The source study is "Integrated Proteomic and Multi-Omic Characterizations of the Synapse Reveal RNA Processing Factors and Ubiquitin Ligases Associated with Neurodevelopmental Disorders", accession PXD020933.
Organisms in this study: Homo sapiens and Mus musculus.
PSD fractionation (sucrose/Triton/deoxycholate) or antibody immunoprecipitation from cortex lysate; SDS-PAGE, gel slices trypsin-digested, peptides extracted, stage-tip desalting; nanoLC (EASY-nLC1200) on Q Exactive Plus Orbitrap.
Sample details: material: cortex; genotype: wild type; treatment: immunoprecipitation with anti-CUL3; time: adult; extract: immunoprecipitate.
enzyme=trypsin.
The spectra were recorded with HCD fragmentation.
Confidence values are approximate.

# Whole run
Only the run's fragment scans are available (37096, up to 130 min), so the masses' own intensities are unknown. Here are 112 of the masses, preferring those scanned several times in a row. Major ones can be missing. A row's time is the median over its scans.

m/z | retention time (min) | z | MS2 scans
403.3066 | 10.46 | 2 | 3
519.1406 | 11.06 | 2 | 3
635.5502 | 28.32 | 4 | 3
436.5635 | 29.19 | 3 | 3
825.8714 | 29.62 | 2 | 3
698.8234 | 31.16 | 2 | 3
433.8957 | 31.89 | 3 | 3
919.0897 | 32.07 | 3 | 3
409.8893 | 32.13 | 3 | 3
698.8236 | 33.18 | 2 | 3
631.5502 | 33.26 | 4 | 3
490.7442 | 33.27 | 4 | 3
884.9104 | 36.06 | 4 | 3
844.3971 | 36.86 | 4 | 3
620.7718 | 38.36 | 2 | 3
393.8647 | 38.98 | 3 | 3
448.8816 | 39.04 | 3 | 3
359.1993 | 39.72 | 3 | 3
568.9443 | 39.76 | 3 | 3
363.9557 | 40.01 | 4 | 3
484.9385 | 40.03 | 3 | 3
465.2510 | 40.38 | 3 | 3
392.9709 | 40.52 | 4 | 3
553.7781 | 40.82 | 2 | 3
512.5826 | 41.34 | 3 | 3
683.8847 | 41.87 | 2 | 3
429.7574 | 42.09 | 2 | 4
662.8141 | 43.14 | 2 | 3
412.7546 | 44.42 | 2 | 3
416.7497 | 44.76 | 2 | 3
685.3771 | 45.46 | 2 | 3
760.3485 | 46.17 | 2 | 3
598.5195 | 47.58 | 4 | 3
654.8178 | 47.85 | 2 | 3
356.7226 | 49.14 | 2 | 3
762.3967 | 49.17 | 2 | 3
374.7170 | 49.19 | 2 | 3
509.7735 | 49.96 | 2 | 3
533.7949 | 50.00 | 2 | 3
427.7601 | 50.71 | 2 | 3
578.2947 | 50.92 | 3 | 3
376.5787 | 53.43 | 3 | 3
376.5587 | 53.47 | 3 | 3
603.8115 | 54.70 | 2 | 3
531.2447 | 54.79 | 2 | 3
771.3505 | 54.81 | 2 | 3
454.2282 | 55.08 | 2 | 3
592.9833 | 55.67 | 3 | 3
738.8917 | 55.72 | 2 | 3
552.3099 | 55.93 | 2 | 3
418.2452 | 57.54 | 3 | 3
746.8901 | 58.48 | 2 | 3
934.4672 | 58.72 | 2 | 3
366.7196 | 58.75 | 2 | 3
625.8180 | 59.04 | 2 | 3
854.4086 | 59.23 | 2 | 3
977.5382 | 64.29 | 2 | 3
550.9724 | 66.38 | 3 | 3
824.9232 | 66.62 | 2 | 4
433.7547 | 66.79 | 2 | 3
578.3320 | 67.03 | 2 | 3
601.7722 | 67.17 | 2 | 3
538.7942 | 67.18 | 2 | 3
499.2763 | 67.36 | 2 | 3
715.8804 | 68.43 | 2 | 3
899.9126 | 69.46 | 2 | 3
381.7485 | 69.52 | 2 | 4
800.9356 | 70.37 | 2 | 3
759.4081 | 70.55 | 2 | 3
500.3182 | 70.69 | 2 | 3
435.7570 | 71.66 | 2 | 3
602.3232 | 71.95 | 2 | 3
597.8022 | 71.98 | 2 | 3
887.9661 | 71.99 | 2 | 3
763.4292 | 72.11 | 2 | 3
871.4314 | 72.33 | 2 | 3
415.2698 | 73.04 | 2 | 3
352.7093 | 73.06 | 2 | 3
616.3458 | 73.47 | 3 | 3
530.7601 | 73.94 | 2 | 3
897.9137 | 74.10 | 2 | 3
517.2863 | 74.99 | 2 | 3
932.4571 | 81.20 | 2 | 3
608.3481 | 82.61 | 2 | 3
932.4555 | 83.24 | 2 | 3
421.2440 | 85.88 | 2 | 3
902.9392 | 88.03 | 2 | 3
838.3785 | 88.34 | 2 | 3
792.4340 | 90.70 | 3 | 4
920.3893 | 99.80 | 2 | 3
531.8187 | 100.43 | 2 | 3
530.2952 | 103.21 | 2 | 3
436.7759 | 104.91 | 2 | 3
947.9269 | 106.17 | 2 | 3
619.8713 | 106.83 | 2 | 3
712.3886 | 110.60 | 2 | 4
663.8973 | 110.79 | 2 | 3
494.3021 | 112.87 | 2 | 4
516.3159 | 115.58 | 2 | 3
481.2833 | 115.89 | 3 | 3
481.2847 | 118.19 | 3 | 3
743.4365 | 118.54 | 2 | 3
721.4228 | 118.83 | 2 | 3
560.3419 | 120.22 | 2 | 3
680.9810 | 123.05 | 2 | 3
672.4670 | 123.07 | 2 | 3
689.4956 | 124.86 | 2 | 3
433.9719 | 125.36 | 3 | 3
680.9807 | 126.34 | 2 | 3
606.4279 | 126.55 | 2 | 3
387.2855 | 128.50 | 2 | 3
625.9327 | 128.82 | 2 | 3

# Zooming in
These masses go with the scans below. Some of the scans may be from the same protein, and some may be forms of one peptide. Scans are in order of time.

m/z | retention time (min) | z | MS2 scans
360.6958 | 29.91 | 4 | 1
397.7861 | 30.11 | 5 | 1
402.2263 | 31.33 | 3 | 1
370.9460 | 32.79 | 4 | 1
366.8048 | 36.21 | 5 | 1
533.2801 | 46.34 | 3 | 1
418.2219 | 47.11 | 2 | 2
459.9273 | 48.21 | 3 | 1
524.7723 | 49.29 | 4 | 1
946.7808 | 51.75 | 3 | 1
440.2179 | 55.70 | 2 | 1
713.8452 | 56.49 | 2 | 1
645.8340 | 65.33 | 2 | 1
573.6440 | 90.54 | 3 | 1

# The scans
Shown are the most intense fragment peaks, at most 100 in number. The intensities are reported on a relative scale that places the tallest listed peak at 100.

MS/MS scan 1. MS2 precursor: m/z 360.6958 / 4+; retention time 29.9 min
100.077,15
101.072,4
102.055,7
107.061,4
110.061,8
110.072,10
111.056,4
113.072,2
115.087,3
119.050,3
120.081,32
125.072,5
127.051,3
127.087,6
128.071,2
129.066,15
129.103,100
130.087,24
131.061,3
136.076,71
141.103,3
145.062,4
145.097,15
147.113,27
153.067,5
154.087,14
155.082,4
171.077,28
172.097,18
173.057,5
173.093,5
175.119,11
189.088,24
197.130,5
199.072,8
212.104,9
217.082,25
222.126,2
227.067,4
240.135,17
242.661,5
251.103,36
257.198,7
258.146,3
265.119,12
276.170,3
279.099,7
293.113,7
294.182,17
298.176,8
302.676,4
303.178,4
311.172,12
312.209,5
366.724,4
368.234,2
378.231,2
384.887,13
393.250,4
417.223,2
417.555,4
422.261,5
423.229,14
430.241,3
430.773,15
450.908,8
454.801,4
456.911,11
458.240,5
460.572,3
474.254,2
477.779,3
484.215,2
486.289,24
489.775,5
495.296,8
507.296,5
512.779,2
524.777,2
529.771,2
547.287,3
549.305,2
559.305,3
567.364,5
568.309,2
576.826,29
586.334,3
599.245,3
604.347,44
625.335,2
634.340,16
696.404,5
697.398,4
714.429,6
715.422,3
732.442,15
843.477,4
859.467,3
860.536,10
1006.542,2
Fragment assignments: 147.113 y(1), 294.182 y(2), 393.250 y(3), 197.130 y(3)^2, 507.296 y(4), 604.347 y(5), 302.676 y(5)^2, 732.442 y(6), 366.724 y(6)^2, 860.536 y(7), 430.773 y(7)^2, 495.296 y(8)^2, 576.826 y(9)^2, 384.887 y(9)^3, 634.340 y(10)^2, 423.229 y(10)^3, 456.911 y(11)^3, 173.093 b(2), 129.103 y(1)-H2O, 130.087 y(1)-NH3, 276.170 y(2)-H2O, 715.422 y(6)-NH3, 422.261 y(7)-NH3^2, 486.289 y(8)-H2O^2, 568.309 y(9)-NH3^2, 625.335 y(10)-H2O^2, 155.082 b(2)-H2O, 145.097 a(2), 189.088 int TD-CO, 199.072 int TD-H2O, 212.104 int PN, 217.082 int TD, 240.135 int EK-H2O, 251.103 int DY-CO, 257.198 int KK, 258.146 int EK, 265.119 int YE-CO, 279.099 int DY, 293.113 int YE, 311.172 int PNV, 458.240 int PNVF, 549.305 int YEKK, 102.055 immonium E, 120.081 immonium F, 136.076 immonium Y
Proposed sequence: ATDYEKKPNVFK
Confidence: high

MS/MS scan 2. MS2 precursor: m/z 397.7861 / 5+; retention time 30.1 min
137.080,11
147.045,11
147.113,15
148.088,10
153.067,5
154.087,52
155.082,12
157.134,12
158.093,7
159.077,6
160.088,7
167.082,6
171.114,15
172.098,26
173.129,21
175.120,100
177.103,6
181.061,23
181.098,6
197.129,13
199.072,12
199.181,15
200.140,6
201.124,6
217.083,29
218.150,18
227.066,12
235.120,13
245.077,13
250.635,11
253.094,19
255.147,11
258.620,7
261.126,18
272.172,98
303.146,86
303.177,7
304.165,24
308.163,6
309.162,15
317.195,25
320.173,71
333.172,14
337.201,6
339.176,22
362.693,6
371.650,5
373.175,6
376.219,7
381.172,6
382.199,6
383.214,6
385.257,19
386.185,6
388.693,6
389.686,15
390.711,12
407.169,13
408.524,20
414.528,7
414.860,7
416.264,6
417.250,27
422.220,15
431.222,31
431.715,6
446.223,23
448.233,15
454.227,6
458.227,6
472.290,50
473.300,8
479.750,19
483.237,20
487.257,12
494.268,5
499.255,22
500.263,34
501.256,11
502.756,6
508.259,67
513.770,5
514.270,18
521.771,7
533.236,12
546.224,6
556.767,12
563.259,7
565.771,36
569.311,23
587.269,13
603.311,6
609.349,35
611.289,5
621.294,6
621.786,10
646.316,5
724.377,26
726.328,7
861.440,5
Fragment assignments: 175.120 y(1), 272.172 y(2), 385.257 y(3), 472.290 y(4), 609.349 y(5), 724.377 y(6), 362.693 y(6)^2, 861.440 y(7), 431.222 y(7)^2, 479.750 y(8)^2, 508.259 y(9)^2, 339.176 y(9)^3, 565.771 y(10)^2, 320.173 b(2), 483.237 b(3), 611.289 b(4), 726.328 b(5), 158.093 y(1)-NH3, 255.147 y(2)-NH3, 422.220 y(7)-H2O^2, 499.255 y(9)-H2O^2, 556.767 y(10)-H2O^2, 621.294 y(11)-H2O^2, 621.786 y(11)-NH3^2, 303.146 b(2)-NH3, 155.082 int GP, 173.129 int SL-CO, 201.124 int SL, 217.083 int DE-CO, 227.066 int DE-H2O, 235.120 int PH, 245.077 int DE, 253.094 int HD, 407.169 int DGPH, 448.233 int RYQ, 563.259 int RYQD
Proposed sequence: YRYQDEDGPHDHSLPR
Confidence: high

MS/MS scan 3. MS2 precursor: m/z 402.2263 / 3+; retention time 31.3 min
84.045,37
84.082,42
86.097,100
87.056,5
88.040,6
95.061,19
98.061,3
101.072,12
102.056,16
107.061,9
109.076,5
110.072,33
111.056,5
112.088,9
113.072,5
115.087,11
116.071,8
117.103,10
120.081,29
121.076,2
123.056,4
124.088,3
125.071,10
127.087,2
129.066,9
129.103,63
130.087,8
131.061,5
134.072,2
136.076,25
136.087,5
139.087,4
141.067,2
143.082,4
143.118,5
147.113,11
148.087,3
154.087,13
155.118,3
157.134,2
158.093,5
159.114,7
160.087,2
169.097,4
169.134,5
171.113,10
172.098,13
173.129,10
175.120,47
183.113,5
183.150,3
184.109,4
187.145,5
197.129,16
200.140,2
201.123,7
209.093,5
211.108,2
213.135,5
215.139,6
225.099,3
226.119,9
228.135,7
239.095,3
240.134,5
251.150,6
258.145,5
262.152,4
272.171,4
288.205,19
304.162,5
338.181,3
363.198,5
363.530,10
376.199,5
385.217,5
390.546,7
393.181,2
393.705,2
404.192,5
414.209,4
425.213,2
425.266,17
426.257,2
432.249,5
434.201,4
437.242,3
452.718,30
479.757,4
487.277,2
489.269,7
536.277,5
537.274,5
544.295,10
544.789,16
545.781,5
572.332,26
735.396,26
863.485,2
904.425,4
Fragment assignments: 175.120 y(1), 288.205 y(2), 425.266 y(3), 213.135 y(3)^2, 572.332 y(4), 735.396 y(5), 863.485 y(6), 432.249 y(6)^2, 489.269 y(7)^2, 228.135 b(2), 158.093 y(1)-NH3, 544.789 y(8)-NH3^2, 211.108 b(2)-NH3, 200.140 a(2), 84.045 immonium Q-NH3, 84.082 immonium K-NH3, 86.097 immonium L/I, 87.056 immonium N, 101.072 immonium Q, 110.072 immonium H, 112.088 immonium R-NH3, 120.081 immonium F, 136.076 immonium Y
Proposed sequence: VQNKYFHIR
Confidence: high

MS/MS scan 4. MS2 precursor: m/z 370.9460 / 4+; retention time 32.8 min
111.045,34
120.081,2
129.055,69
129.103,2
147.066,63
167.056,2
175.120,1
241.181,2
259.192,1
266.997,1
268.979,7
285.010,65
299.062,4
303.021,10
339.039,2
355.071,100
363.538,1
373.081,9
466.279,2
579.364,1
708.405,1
Fragment assignments: 175.120 y(1), 466.279 y(3), 579.364 y(4), 708.405 y(5)
Proposed sequence: GQC[+57.0215]KDALEIYKR
Confidence: fairly high

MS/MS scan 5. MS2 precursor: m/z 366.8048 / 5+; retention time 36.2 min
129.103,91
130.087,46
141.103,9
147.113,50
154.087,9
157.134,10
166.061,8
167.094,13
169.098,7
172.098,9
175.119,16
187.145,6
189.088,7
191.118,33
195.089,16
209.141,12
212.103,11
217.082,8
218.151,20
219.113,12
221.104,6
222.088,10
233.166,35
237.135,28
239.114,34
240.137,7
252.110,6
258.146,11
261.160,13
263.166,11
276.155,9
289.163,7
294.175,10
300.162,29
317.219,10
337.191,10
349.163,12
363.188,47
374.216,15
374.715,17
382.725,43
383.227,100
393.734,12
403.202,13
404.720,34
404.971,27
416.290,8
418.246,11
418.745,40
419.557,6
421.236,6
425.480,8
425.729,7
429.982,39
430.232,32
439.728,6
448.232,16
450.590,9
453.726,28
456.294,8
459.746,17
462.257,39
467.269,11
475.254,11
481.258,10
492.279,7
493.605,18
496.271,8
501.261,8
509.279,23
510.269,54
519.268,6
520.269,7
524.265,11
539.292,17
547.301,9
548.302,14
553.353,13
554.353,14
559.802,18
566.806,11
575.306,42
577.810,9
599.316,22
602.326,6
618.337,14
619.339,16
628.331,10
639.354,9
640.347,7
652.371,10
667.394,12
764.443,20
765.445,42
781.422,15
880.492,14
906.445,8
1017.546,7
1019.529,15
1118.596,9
Fragment assignments: 147.113 y(1), 276.155 y(2), 363.188 y(3), 462.257 y(4), 599.316 y(5), 300.162 y(5)^2, 450.590 y(12)^3, 493.605 y(13)^3, 539.292 y(14)^3, 1019.529 b(9), 510.269 b(9)^2, 566.806 b(10)^2, 129.103 y(1)-H2O, 130.087 y(1)-NH3, 258.146 y(2)-H2O, 501.261 b(9)-H2O^2, 187.145 a(2)
Proposed sequence: LTHEVRGPELVHVSEK
Confidence: high

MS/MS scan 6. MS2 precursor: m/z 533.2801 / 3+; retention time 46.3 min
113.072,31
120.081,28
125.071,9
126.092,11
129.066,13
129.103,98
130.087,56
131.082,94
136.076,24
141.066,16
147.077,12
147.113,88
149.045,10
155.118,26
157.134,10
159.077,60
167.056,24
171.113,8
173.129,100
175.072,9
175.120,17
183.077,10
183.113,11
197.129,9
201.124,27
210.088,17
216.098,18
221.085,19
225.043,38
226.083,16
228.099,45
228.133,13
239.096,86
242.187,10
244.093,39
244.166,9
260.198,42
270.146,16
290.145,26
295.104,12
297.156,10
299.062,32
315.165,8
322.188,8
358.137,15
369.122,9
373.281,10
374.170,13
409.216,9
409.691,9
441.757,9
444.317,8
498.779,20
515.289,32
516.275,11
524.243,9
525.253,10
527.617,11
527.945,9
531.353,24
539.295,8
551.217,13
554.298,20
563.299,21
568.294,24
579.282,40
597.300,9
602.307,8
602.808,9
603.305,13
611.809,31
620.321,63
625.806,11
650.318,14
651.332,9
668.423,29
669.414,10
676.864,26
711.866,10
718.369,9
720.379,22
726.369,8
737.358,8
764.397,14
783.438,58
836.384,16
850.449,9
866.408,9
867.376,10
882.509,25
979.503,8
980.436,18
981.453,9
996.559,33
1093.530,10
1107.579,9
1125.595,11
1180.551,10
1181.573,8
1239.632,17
Fragment assignments: 147.113 y(1), 260.198 y(2), 373.281 y(3), 444.317 y(4), 531.353 y(5), 783.438 y(7), 882.509 y(8), 441.757 y(8)^2, 996.559 y(9), 498.779 y(9)^2, 1125.595 y(10), 563.299 y(10)^2, 1239.632 y(11), 620.321 y(11)^2, 676.864 y(12)^2, 720.379 y(13)^2, 159.077 b(2), 726.369 b(14)^2, 129.103 y(1)-H2O, 130.087 y(1)-NH3, 242.187 y(2)-H2O, 1107.579 y(10)-H2O, 554.298 y(10)-H2O^2, 611.809 y(11)-NH3^2, 711.866 y(13)-NH3^2, 141.066 b(2)-H2O, 228.099 b(3)-H2O, 131.082 a(2), 297.156 int SLN-H2O, 315.165 int SLN, 358.137 int NEN
Proposed sequence: ASSLNENVDHSALLK
Confidence: high

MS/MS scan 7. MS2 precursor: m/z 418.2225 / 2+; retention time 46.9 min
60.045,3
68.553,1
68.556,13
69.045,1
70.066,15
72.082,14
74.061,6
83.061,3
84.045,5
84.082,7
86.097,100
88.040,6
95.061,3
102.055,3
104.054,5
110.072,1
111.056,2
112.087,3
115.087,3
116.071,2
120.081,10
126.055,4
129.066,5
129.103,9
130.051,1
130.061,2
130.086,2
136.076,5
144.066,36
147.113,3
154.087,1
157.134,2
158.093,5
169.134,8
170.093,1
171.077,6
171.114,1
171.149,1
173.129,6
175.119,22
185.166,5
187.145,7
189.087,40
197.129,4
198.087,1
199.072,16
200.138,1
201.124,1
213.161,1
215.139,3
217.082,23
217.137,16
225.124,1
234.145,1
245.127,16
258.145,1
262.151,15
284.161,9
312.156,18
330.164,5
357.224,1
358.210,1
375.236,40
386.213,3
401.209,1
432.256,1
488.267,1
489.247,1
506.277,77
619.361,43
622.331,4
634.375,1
Fragment assignments: 175.119 y(1), 262.151 y(2), 375.236 y(3), 506.277 y(4), 619.361 y(5), 217.082 b(2), 330.164 b(3), 158.093 y(1)-NH3, 245.127 y(2)-NH3, 357.224 y(3)-H2O, 358.210 y(3)-NH3, 488.267 y(4)-H2O, 489.247 y(4)-NH3, 199.072 b(2)-H2O, 312.156 b(3)-H2O, 88.040 a(1), 189.087 a(2), 173.129 int IS-CO, 187.145 int TL-CO, 197.129 int TL-H2O, 201.124 int IS, 215.139 int TL, 60.045 immonium S, 74.061 immonium T, 86.097 immonium L/I, 104.054 immonium M, 112.087 immonium R-NH3
Proposed sequence: DTLMISR
Confidence: fairly high

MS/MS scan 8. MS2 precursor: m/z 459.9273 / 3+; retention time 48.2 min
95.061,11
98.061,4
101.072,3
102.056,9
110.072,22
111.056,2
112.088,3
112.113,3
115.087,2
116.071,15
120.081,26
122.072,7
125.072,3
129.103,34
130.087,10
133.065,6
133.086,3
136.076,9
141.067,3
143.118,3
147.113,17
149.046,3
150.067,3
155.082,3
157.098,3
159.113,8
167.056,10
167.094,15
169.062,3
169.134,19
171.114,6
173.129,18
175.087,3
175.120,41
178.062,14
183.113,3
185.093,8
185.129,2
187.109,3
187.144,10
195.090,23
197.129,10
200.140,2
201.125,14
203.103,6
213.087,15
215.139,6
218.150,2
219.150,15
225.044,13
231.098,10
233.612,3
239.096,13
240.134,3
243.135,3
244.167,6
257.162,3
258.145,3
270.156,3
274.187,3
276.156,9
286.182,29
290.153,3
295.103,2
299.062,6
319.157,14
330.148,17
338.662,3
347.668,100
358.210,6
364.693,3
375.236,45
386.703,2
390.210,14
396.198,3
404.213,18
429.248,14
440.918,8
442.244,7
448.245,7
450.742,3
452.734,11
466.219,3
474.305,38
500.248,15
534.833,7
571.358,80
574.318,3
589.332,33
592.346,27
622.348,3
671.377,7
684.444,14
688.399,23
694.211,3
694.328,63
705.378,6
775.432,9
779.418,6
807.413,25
Fragment assignments: 175.120 y(1), 274.187 y(2), 375.236 y(3), 474.305 y(4), 571.358 y(5), 286.182 y(5)^2, 684.444 y(6), 534.833 y(9)^2, 592.346 y(10)^2, 440.918 y(11)^3, 195.090 b(2), 466.219 b(4), 233.612 b(4)^2, 290.153 b(5)^2, 694.328 b(6), 347.668 b(6)^2, 807.413 b(7), 404.213 b(7)^2, 452.734 b(8)^2, 257.162 y(2)-NH3, 358.210 y(3)-NH3, 338.662 b(6)-H2O^2, 167.094 a(2), 779.418 a(7), 169.134 int PV-CO, 173.129 int VT-CO, 183.113 int VT-H2O, 197.129 int PV, 201.125 int VT, 500.248 int DRLD, 110.072 immonium H, 112.088 immonium R-NH3
Proposed sequence: GHDRLDLPVTVR
Confidence: high

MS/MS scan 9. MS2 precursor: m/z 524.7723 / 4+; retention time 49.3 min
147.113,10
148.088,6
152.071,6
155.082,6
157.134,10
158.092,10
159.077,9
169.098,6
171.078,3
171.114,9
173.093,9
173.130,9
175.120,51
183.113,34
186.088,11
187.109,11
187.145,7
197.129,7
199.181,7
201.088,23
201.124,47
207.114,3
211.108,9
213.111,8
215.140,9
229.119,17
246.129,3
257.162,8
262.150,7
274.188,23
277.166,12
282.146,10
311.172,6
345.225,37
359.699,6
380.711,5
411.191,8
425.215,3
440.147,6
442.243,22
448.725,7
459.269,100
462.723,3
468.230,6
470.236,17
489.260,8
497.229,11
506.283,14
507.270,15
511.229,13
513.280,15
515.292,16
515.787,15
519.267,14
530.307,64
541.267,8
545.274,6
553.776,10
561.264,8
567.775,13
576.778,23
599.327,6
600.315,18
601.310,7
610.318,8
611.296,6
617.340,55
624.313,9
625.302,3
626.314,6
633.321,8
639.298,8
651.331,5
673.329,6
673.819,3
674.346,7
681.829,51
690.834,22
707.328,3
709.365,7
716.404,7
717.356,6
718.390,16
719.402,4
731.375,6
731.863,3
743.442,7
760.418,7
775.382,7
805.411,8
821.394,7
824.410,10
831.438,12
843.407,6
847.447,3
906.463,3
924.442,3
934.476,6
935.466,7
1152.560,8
Fragment assignments: 175.120 y(1), 274.188 y(2), 345.225 y(3), 459.269 y(4), 530.307 y(5), 617.340 y(6), 716.404 y(7), 831.438 y(8), 934.476 y(17)^2, 229.119 b(2), 1152.560 b(10), 576.778 b(10)^2, 633.321 b(11)^2, 690.834 b(12)^2, 158.092 y(1)-NH3, 257.162 y(2)-NH3, 442.243 y(4)-NH3, 513.280 y(5)-NH3, 599.327 y(6)-H2O, 600.315 y(6)-NH3, 211.108 b(2)-H2O, 282.146 b(3)-H2O, 411.191 b(4)-H2O, 511.229 b(9)-H2O^2, 567.775 b(10)-H2O^2, 624.313 b(11)-H2O^2, 681.829 b(12)-H2O^2, 731.863 b(13)-NH3^2, 201.124 a(2), 159.077 int SA, 169.098 int VS-H2O, 171.114 int VA, 173.093 int AE-CO, 186.088 int QG, 187.109 int VS, 201.088 int AE
Proposed sequence: EVAEQGKHC[+57.0215]ILDVSANAVR
Confidence: high

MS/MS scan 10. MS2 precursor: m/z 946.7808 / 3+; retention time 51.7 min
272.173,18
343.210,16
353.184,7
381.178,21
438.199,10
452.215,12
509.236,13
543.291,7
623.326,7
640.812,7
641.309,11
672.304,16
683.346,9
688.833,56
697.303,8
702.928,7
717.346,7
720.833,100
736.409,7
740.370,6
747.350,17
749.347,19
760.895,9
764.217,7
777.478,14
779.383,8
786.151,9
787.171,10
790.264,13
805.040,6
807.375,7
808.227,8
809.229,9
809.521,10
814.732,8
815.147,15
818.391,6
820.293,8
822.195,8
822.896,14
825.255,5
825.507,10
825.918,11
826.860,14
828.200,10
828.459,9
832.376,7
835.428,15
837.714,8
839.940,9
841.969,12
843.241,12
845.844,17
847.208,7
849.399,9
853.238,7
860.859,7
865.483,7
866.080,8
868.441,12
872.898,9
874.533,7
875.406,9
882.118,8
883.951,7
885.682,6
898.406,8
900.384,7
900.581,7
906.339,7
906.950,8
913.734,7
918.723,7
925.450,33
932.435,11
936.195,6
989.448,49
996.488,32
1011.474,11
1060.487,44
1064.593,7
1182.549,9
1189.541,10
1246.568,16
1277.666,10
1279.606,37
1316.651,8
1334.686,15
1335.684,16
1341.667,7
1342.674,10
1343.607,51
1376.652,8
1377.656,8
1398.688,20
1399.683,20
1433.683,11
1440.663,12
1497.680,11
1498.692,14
Fragment assignments: 272.173 y(2), 343.210 y(3), 543.291 y(5), 747.350 y(7), 818.391 y(8), 875.406 y(9), 438.199 y(9)^2, 932.435 y(10), 989.448 y(11), 1060.487 y(12), 1189.541 y(13), 1246.568 y(14), 1343.607 y(15), 672.304 y(15)^2, 1440.663 y(16), 720.833 y(16)^2, 1497.680 y(17), 749.347 y(17)^2, 1341.667 b(12), 1398.688 b(13), 925.450 b(18)^2, 683.346 y(7)-CH4SO, 996.488 y(12)-CH4SO, 1182.549 y(14)-CH4SO, 1279.606 y(15)-CH4SO, 688.833 y(16)-CH4SO^2, 1433.683 y(17)-CH4SO, 717.346 y(17)-CH4SO^2, 826.860 y(19)-NH3^2, 381.178 int PPGE, 452.215 int PPGEA, 509.236 int PPGEAG, 1342.674 b(12) M+1, 1399.683 b(13) M+1, 1498.692 y(17) M+1
Proposed sequence: IKSMFLQM[+31.9898]GTTAGPPGEAGGGAGM[+15.9949]AEAPR
Confidence: low
Runners-up: IKSM[+31.9898]FLQMGTTAGPPGEAGGGAGM[+15.9949]AEAPR, very low
The site of the modification is ambiguous.

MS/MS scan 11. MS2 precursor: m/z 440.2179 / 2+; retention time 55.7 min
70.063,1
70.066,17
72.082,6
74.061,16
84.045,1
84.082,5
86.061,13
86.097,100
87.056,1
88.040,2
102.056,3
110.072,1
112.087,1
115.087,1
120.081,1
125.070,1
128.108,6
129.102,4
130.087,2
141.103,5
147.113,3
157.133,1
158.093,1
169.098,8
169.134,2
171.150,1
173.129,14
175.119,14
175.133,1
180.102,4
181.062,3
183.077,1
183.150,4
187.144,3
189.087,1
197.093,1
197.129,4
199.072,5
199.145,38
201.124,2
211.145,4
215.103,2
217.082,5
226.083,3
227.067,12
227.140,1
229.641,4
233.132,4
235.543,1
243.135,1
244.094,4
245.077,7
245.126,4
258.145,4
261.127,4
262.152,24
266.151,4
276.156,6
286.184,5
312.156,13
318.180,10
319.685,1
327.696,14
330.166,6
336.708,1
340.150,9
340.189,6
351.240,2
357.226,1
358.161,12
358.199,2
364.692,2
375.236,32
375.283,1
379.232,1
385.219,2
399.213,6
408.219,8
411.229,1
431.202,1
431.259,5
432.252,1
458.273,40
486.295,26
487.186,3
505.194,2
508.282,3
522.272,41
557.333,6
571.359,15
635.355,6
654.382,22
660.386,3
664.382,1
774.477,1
Relative to scan 7, this peptide measures about 43.99 Da heavier. Recurring here: that scan's y(1), y(2) and y(3).
Fragment assignments: 175.119 y(1), 262.152 y(2), 375.236 y(3), 522.272 y(4), 635.355 y(5), 318.180 y(5)^2, 245.077 b(2), 358.161 b(3), 505.194 b(4), 158.093 y(1)-NH3, 245.126 y(2)-NH3, 357.226 y(3)-H2O, 458.273 y(4)-CH4SO, 571.359 y(5)-CH4SO, 286.184 y(5)-CH4SO^2, 227.067 b(2)-H2O, 340.150 b(3)-H2O, 487.186 b(4)-H2O, 217.082 a(2), 330.166 a(3), 408.219 prec-CH4SO^2, 173.129 int IS-CO, 201.124 int IS, 233.132 int LM[+15.9949]-CO, 261.127 int LM[+15.9949], 74.061 immonium T, 86.097 immonium L/I, 88.040 immonium D, 112.087 immonium R-NH3
Proposed sequence: [+27.9949]-DTLM[+15.9949]ISR
Confidence: medium
Runners-up: DT[+27.9949]LM[+15.9949]ISR, very low
The site of the modification is ambiguous.

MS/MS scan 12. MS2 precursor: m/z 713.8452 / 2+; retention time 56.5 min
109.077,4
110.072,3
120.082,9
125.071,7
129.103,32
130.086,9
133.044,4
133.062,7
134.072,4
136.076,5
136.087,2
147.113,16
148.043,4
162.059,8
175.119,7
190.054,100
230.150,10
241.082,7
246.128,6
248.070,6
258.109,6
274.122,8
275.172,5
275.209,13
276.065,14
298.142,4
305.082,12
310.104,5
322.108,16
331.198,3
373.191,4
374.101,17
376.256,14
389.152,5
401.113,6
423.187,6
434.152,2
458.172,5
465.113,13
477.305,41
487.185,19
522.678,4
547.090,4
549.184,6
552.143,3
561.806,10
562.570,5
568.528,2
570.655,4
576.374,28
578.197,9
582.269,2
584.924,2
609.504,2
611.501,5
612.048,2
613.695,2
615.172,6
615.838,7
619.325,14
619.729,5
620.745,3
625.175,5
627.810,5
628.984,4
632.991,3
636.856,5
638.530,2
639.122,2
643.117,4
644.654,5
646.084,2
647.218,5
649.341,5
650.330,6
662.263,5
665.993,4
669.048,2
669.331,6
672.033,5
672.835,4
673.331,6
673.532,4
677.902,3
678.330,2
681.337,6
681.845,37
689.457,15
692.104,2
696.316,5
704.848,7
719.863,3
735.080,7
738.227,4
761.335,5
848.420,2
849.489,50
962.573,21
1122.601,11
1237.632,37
Fragment assignments: 147.113 y(1), 275.209 y(2), 376.256 y(3), 477.305 y(4), 576.374 y(5), 689.457 y(6), 849.489 y(7), 962.573 y(8), 1122.601 y(9), 561.806 y(9)^2, 1237.632 y(10), 619.325 y(10)^2, 190.054 b(1), 305.082 b(2), 465.113 b(3), 578.197 b(4), 738.227 b(5), 129.103 y(1)-H2O, 130.086 y(1)-NH3, 241.082 b(2)-CH4SO, 401.113 b(3)-CH4SO, 162.059 a(1), 681.845 prec-CH4SO^2, 230.150 int TK, 246.128 int C[+57.0215]L-CO, 248.070 int DC[+57.0215]-CO, 274.122 int C[+57.0215]L, 276.065 int DC[+57.0215], 331.198 int TTK, 373.191 int C[+57.0215]IV, 389.152 int DC[+57.0215]L, 434.152 int C[+57.0215]LC[+57.0215], 549.184 int DC[+57.0215]LC[+57.0215], 133.044 immonium C(cam)
Proposed sequence: [+42.0106]-M[+15.9949]DC[+57.0215]LC[+57.0215]IVTTKK
Confidence: high

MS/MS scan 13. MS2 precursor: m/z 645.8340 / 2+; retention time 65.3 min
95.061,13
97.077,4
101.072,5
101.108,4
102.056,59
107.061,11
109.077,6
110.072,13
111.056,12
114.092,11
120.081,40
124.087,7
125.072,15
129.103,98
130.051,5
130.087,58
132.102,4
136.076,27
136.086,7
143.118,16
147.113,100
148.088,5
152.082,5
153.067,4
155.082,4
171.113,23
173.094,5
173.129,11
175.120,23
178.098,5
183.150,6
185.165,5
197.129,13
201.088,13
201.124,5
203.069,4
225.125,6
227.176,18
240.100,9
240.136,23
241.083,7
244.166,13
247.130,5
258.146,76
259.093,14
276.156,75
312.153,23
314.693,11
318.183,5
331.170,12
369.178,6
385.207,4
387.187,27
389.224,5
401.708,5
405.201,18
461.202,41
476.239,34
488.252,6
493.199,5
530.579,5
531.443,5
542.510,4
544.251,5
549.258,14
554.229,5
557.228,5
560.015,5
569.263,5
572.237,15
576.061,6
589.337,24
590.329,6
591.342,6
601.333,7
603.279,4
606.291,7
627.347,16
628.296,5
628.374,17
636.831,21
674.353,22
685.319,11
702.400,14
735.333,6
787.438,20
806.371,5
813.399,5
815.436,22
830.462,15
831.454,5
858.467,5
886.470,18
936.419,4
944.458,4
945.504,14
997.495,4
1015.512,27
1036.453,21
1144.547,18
Fragment assignments: 147.113 y(1), 276.156 y(2), 405.201 y(3), 476.239 y(4), 702.400 y(6), 815.436 b(7), 886.470 b(8), 1015.512 b(9), 1144.547 b(10), 129.103 y(1)-H2O, 130.087 y(1)-NH3, 258.146 y(2)-H2O, 387.187 y(3)-H2O, 572.237 b(5)-NH3, 685.319 b(6)-NH3, 997.495 b(9)-H2O, 787.438 a(7), 636.831 prec-H2O^2, 101.108 immonium K, 102.056 immonium E
Proposed sequence: [+27.9949]-STRESLIAEEK
Confidence: low
Runners-up: S[+27.9949]TRESLIAEEK, very low; STRES[+27.9949]LIAEEK, very low; ST[+27.9949]RESLIAEEK, very low
The site of the modification is ambiguous.

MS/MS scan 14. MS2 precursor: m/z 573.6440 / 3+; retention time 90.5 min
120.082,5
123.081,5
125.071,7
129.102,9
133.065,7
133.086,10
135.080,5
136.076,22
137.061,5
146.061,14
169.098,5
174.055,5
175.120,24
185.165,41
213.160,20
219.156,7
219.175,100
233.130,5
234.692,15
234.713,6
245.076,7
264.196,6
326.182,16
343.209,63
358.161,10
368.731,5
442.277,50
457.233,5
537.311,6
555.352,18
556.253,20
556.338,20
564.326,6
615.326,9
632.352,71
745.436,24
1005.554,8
Fragment assignments: 175.120 y(1), 343.209 y(3), 442.277 y(4), 632.352 y(5), 745.436 y(6), 1005.554 y(8), 213.160 b(2), 457.233 b(4), 326.182 y(3)-NH3, 615.326 y(5)-NH3, 185.165 a(2), 169.098 int PA, 245.076 int ED, 358.161 int IED, 136.076 immonium Y
Proposed sequence: VIEDLSGPYIW[+3.9949]VPAR
Confidence: fairly high

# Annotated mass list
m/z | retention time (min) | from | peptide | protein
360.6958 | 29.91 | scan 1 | ATDYEKKPNVFK | Psd3
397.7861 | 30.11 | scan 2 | YRYQDEDGPHDHSLPR | Dlg2
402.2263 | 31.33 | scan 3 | VQNKYFHIR | Ablim2
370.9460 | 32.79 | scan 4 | GQC[+57.0215]KDALEIYKR | Snap91
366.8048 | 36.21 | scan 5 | LTHEVRGPELVHVSEK | Dlg2
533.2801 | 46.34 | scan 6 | ASSLNENVDHSALLK | Ppp1r9b
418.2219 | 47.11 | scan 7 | DTLMISR | -
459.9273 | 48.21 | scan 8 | GHDRLDLPVTVR | Arhgef2
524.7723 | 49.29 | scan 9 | EVAEQGKHC[+57.0215]ILDVSANAVR | Dlg4
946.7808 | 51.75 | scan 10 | IKSMFLQM[+31.9898]GTTAGPPGEAGGGAGM[+15.9949]AEAPR (site uncertain) | Ppp1r9b
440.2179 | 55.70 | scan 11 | [+27.9949]-DTLM[+15.9949]ISR (site uncertain) | -
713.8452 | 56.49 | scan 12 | [+42.0106]-M[+15.9949]DC[+57.0215]LC[+57.0215]IVTTKK | Dlg4
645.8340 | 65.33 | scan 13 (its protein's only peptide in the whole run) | [+27.9949]-STRESLIAEEK (only a guess) | Plppr1, if the peptide is right (rests on one peptide)
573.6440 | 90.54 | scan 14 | VIEDLSGPYIW[+3.9949]VPAR | Dlg4

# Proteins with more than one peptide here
- Scans 2 and 5: 2 peptides of Disks large homolog 2 (Dlg2, Q91XM9). These scans cover residues 16-47 of its 852 residues.
- Scans 6 and 10: 2 peptides of Neurabin-2 (Ppp1r9b, Q6R891). These scans cover residues 57-85 and 98-112 of its 817 residues.
- Scans 9, 12 and 14: 3 peptides of Disks large homolog 4 (Dlg4, Q62108). These scans cover residues 1-11, 618-636 and 707-721 of its 724 residues.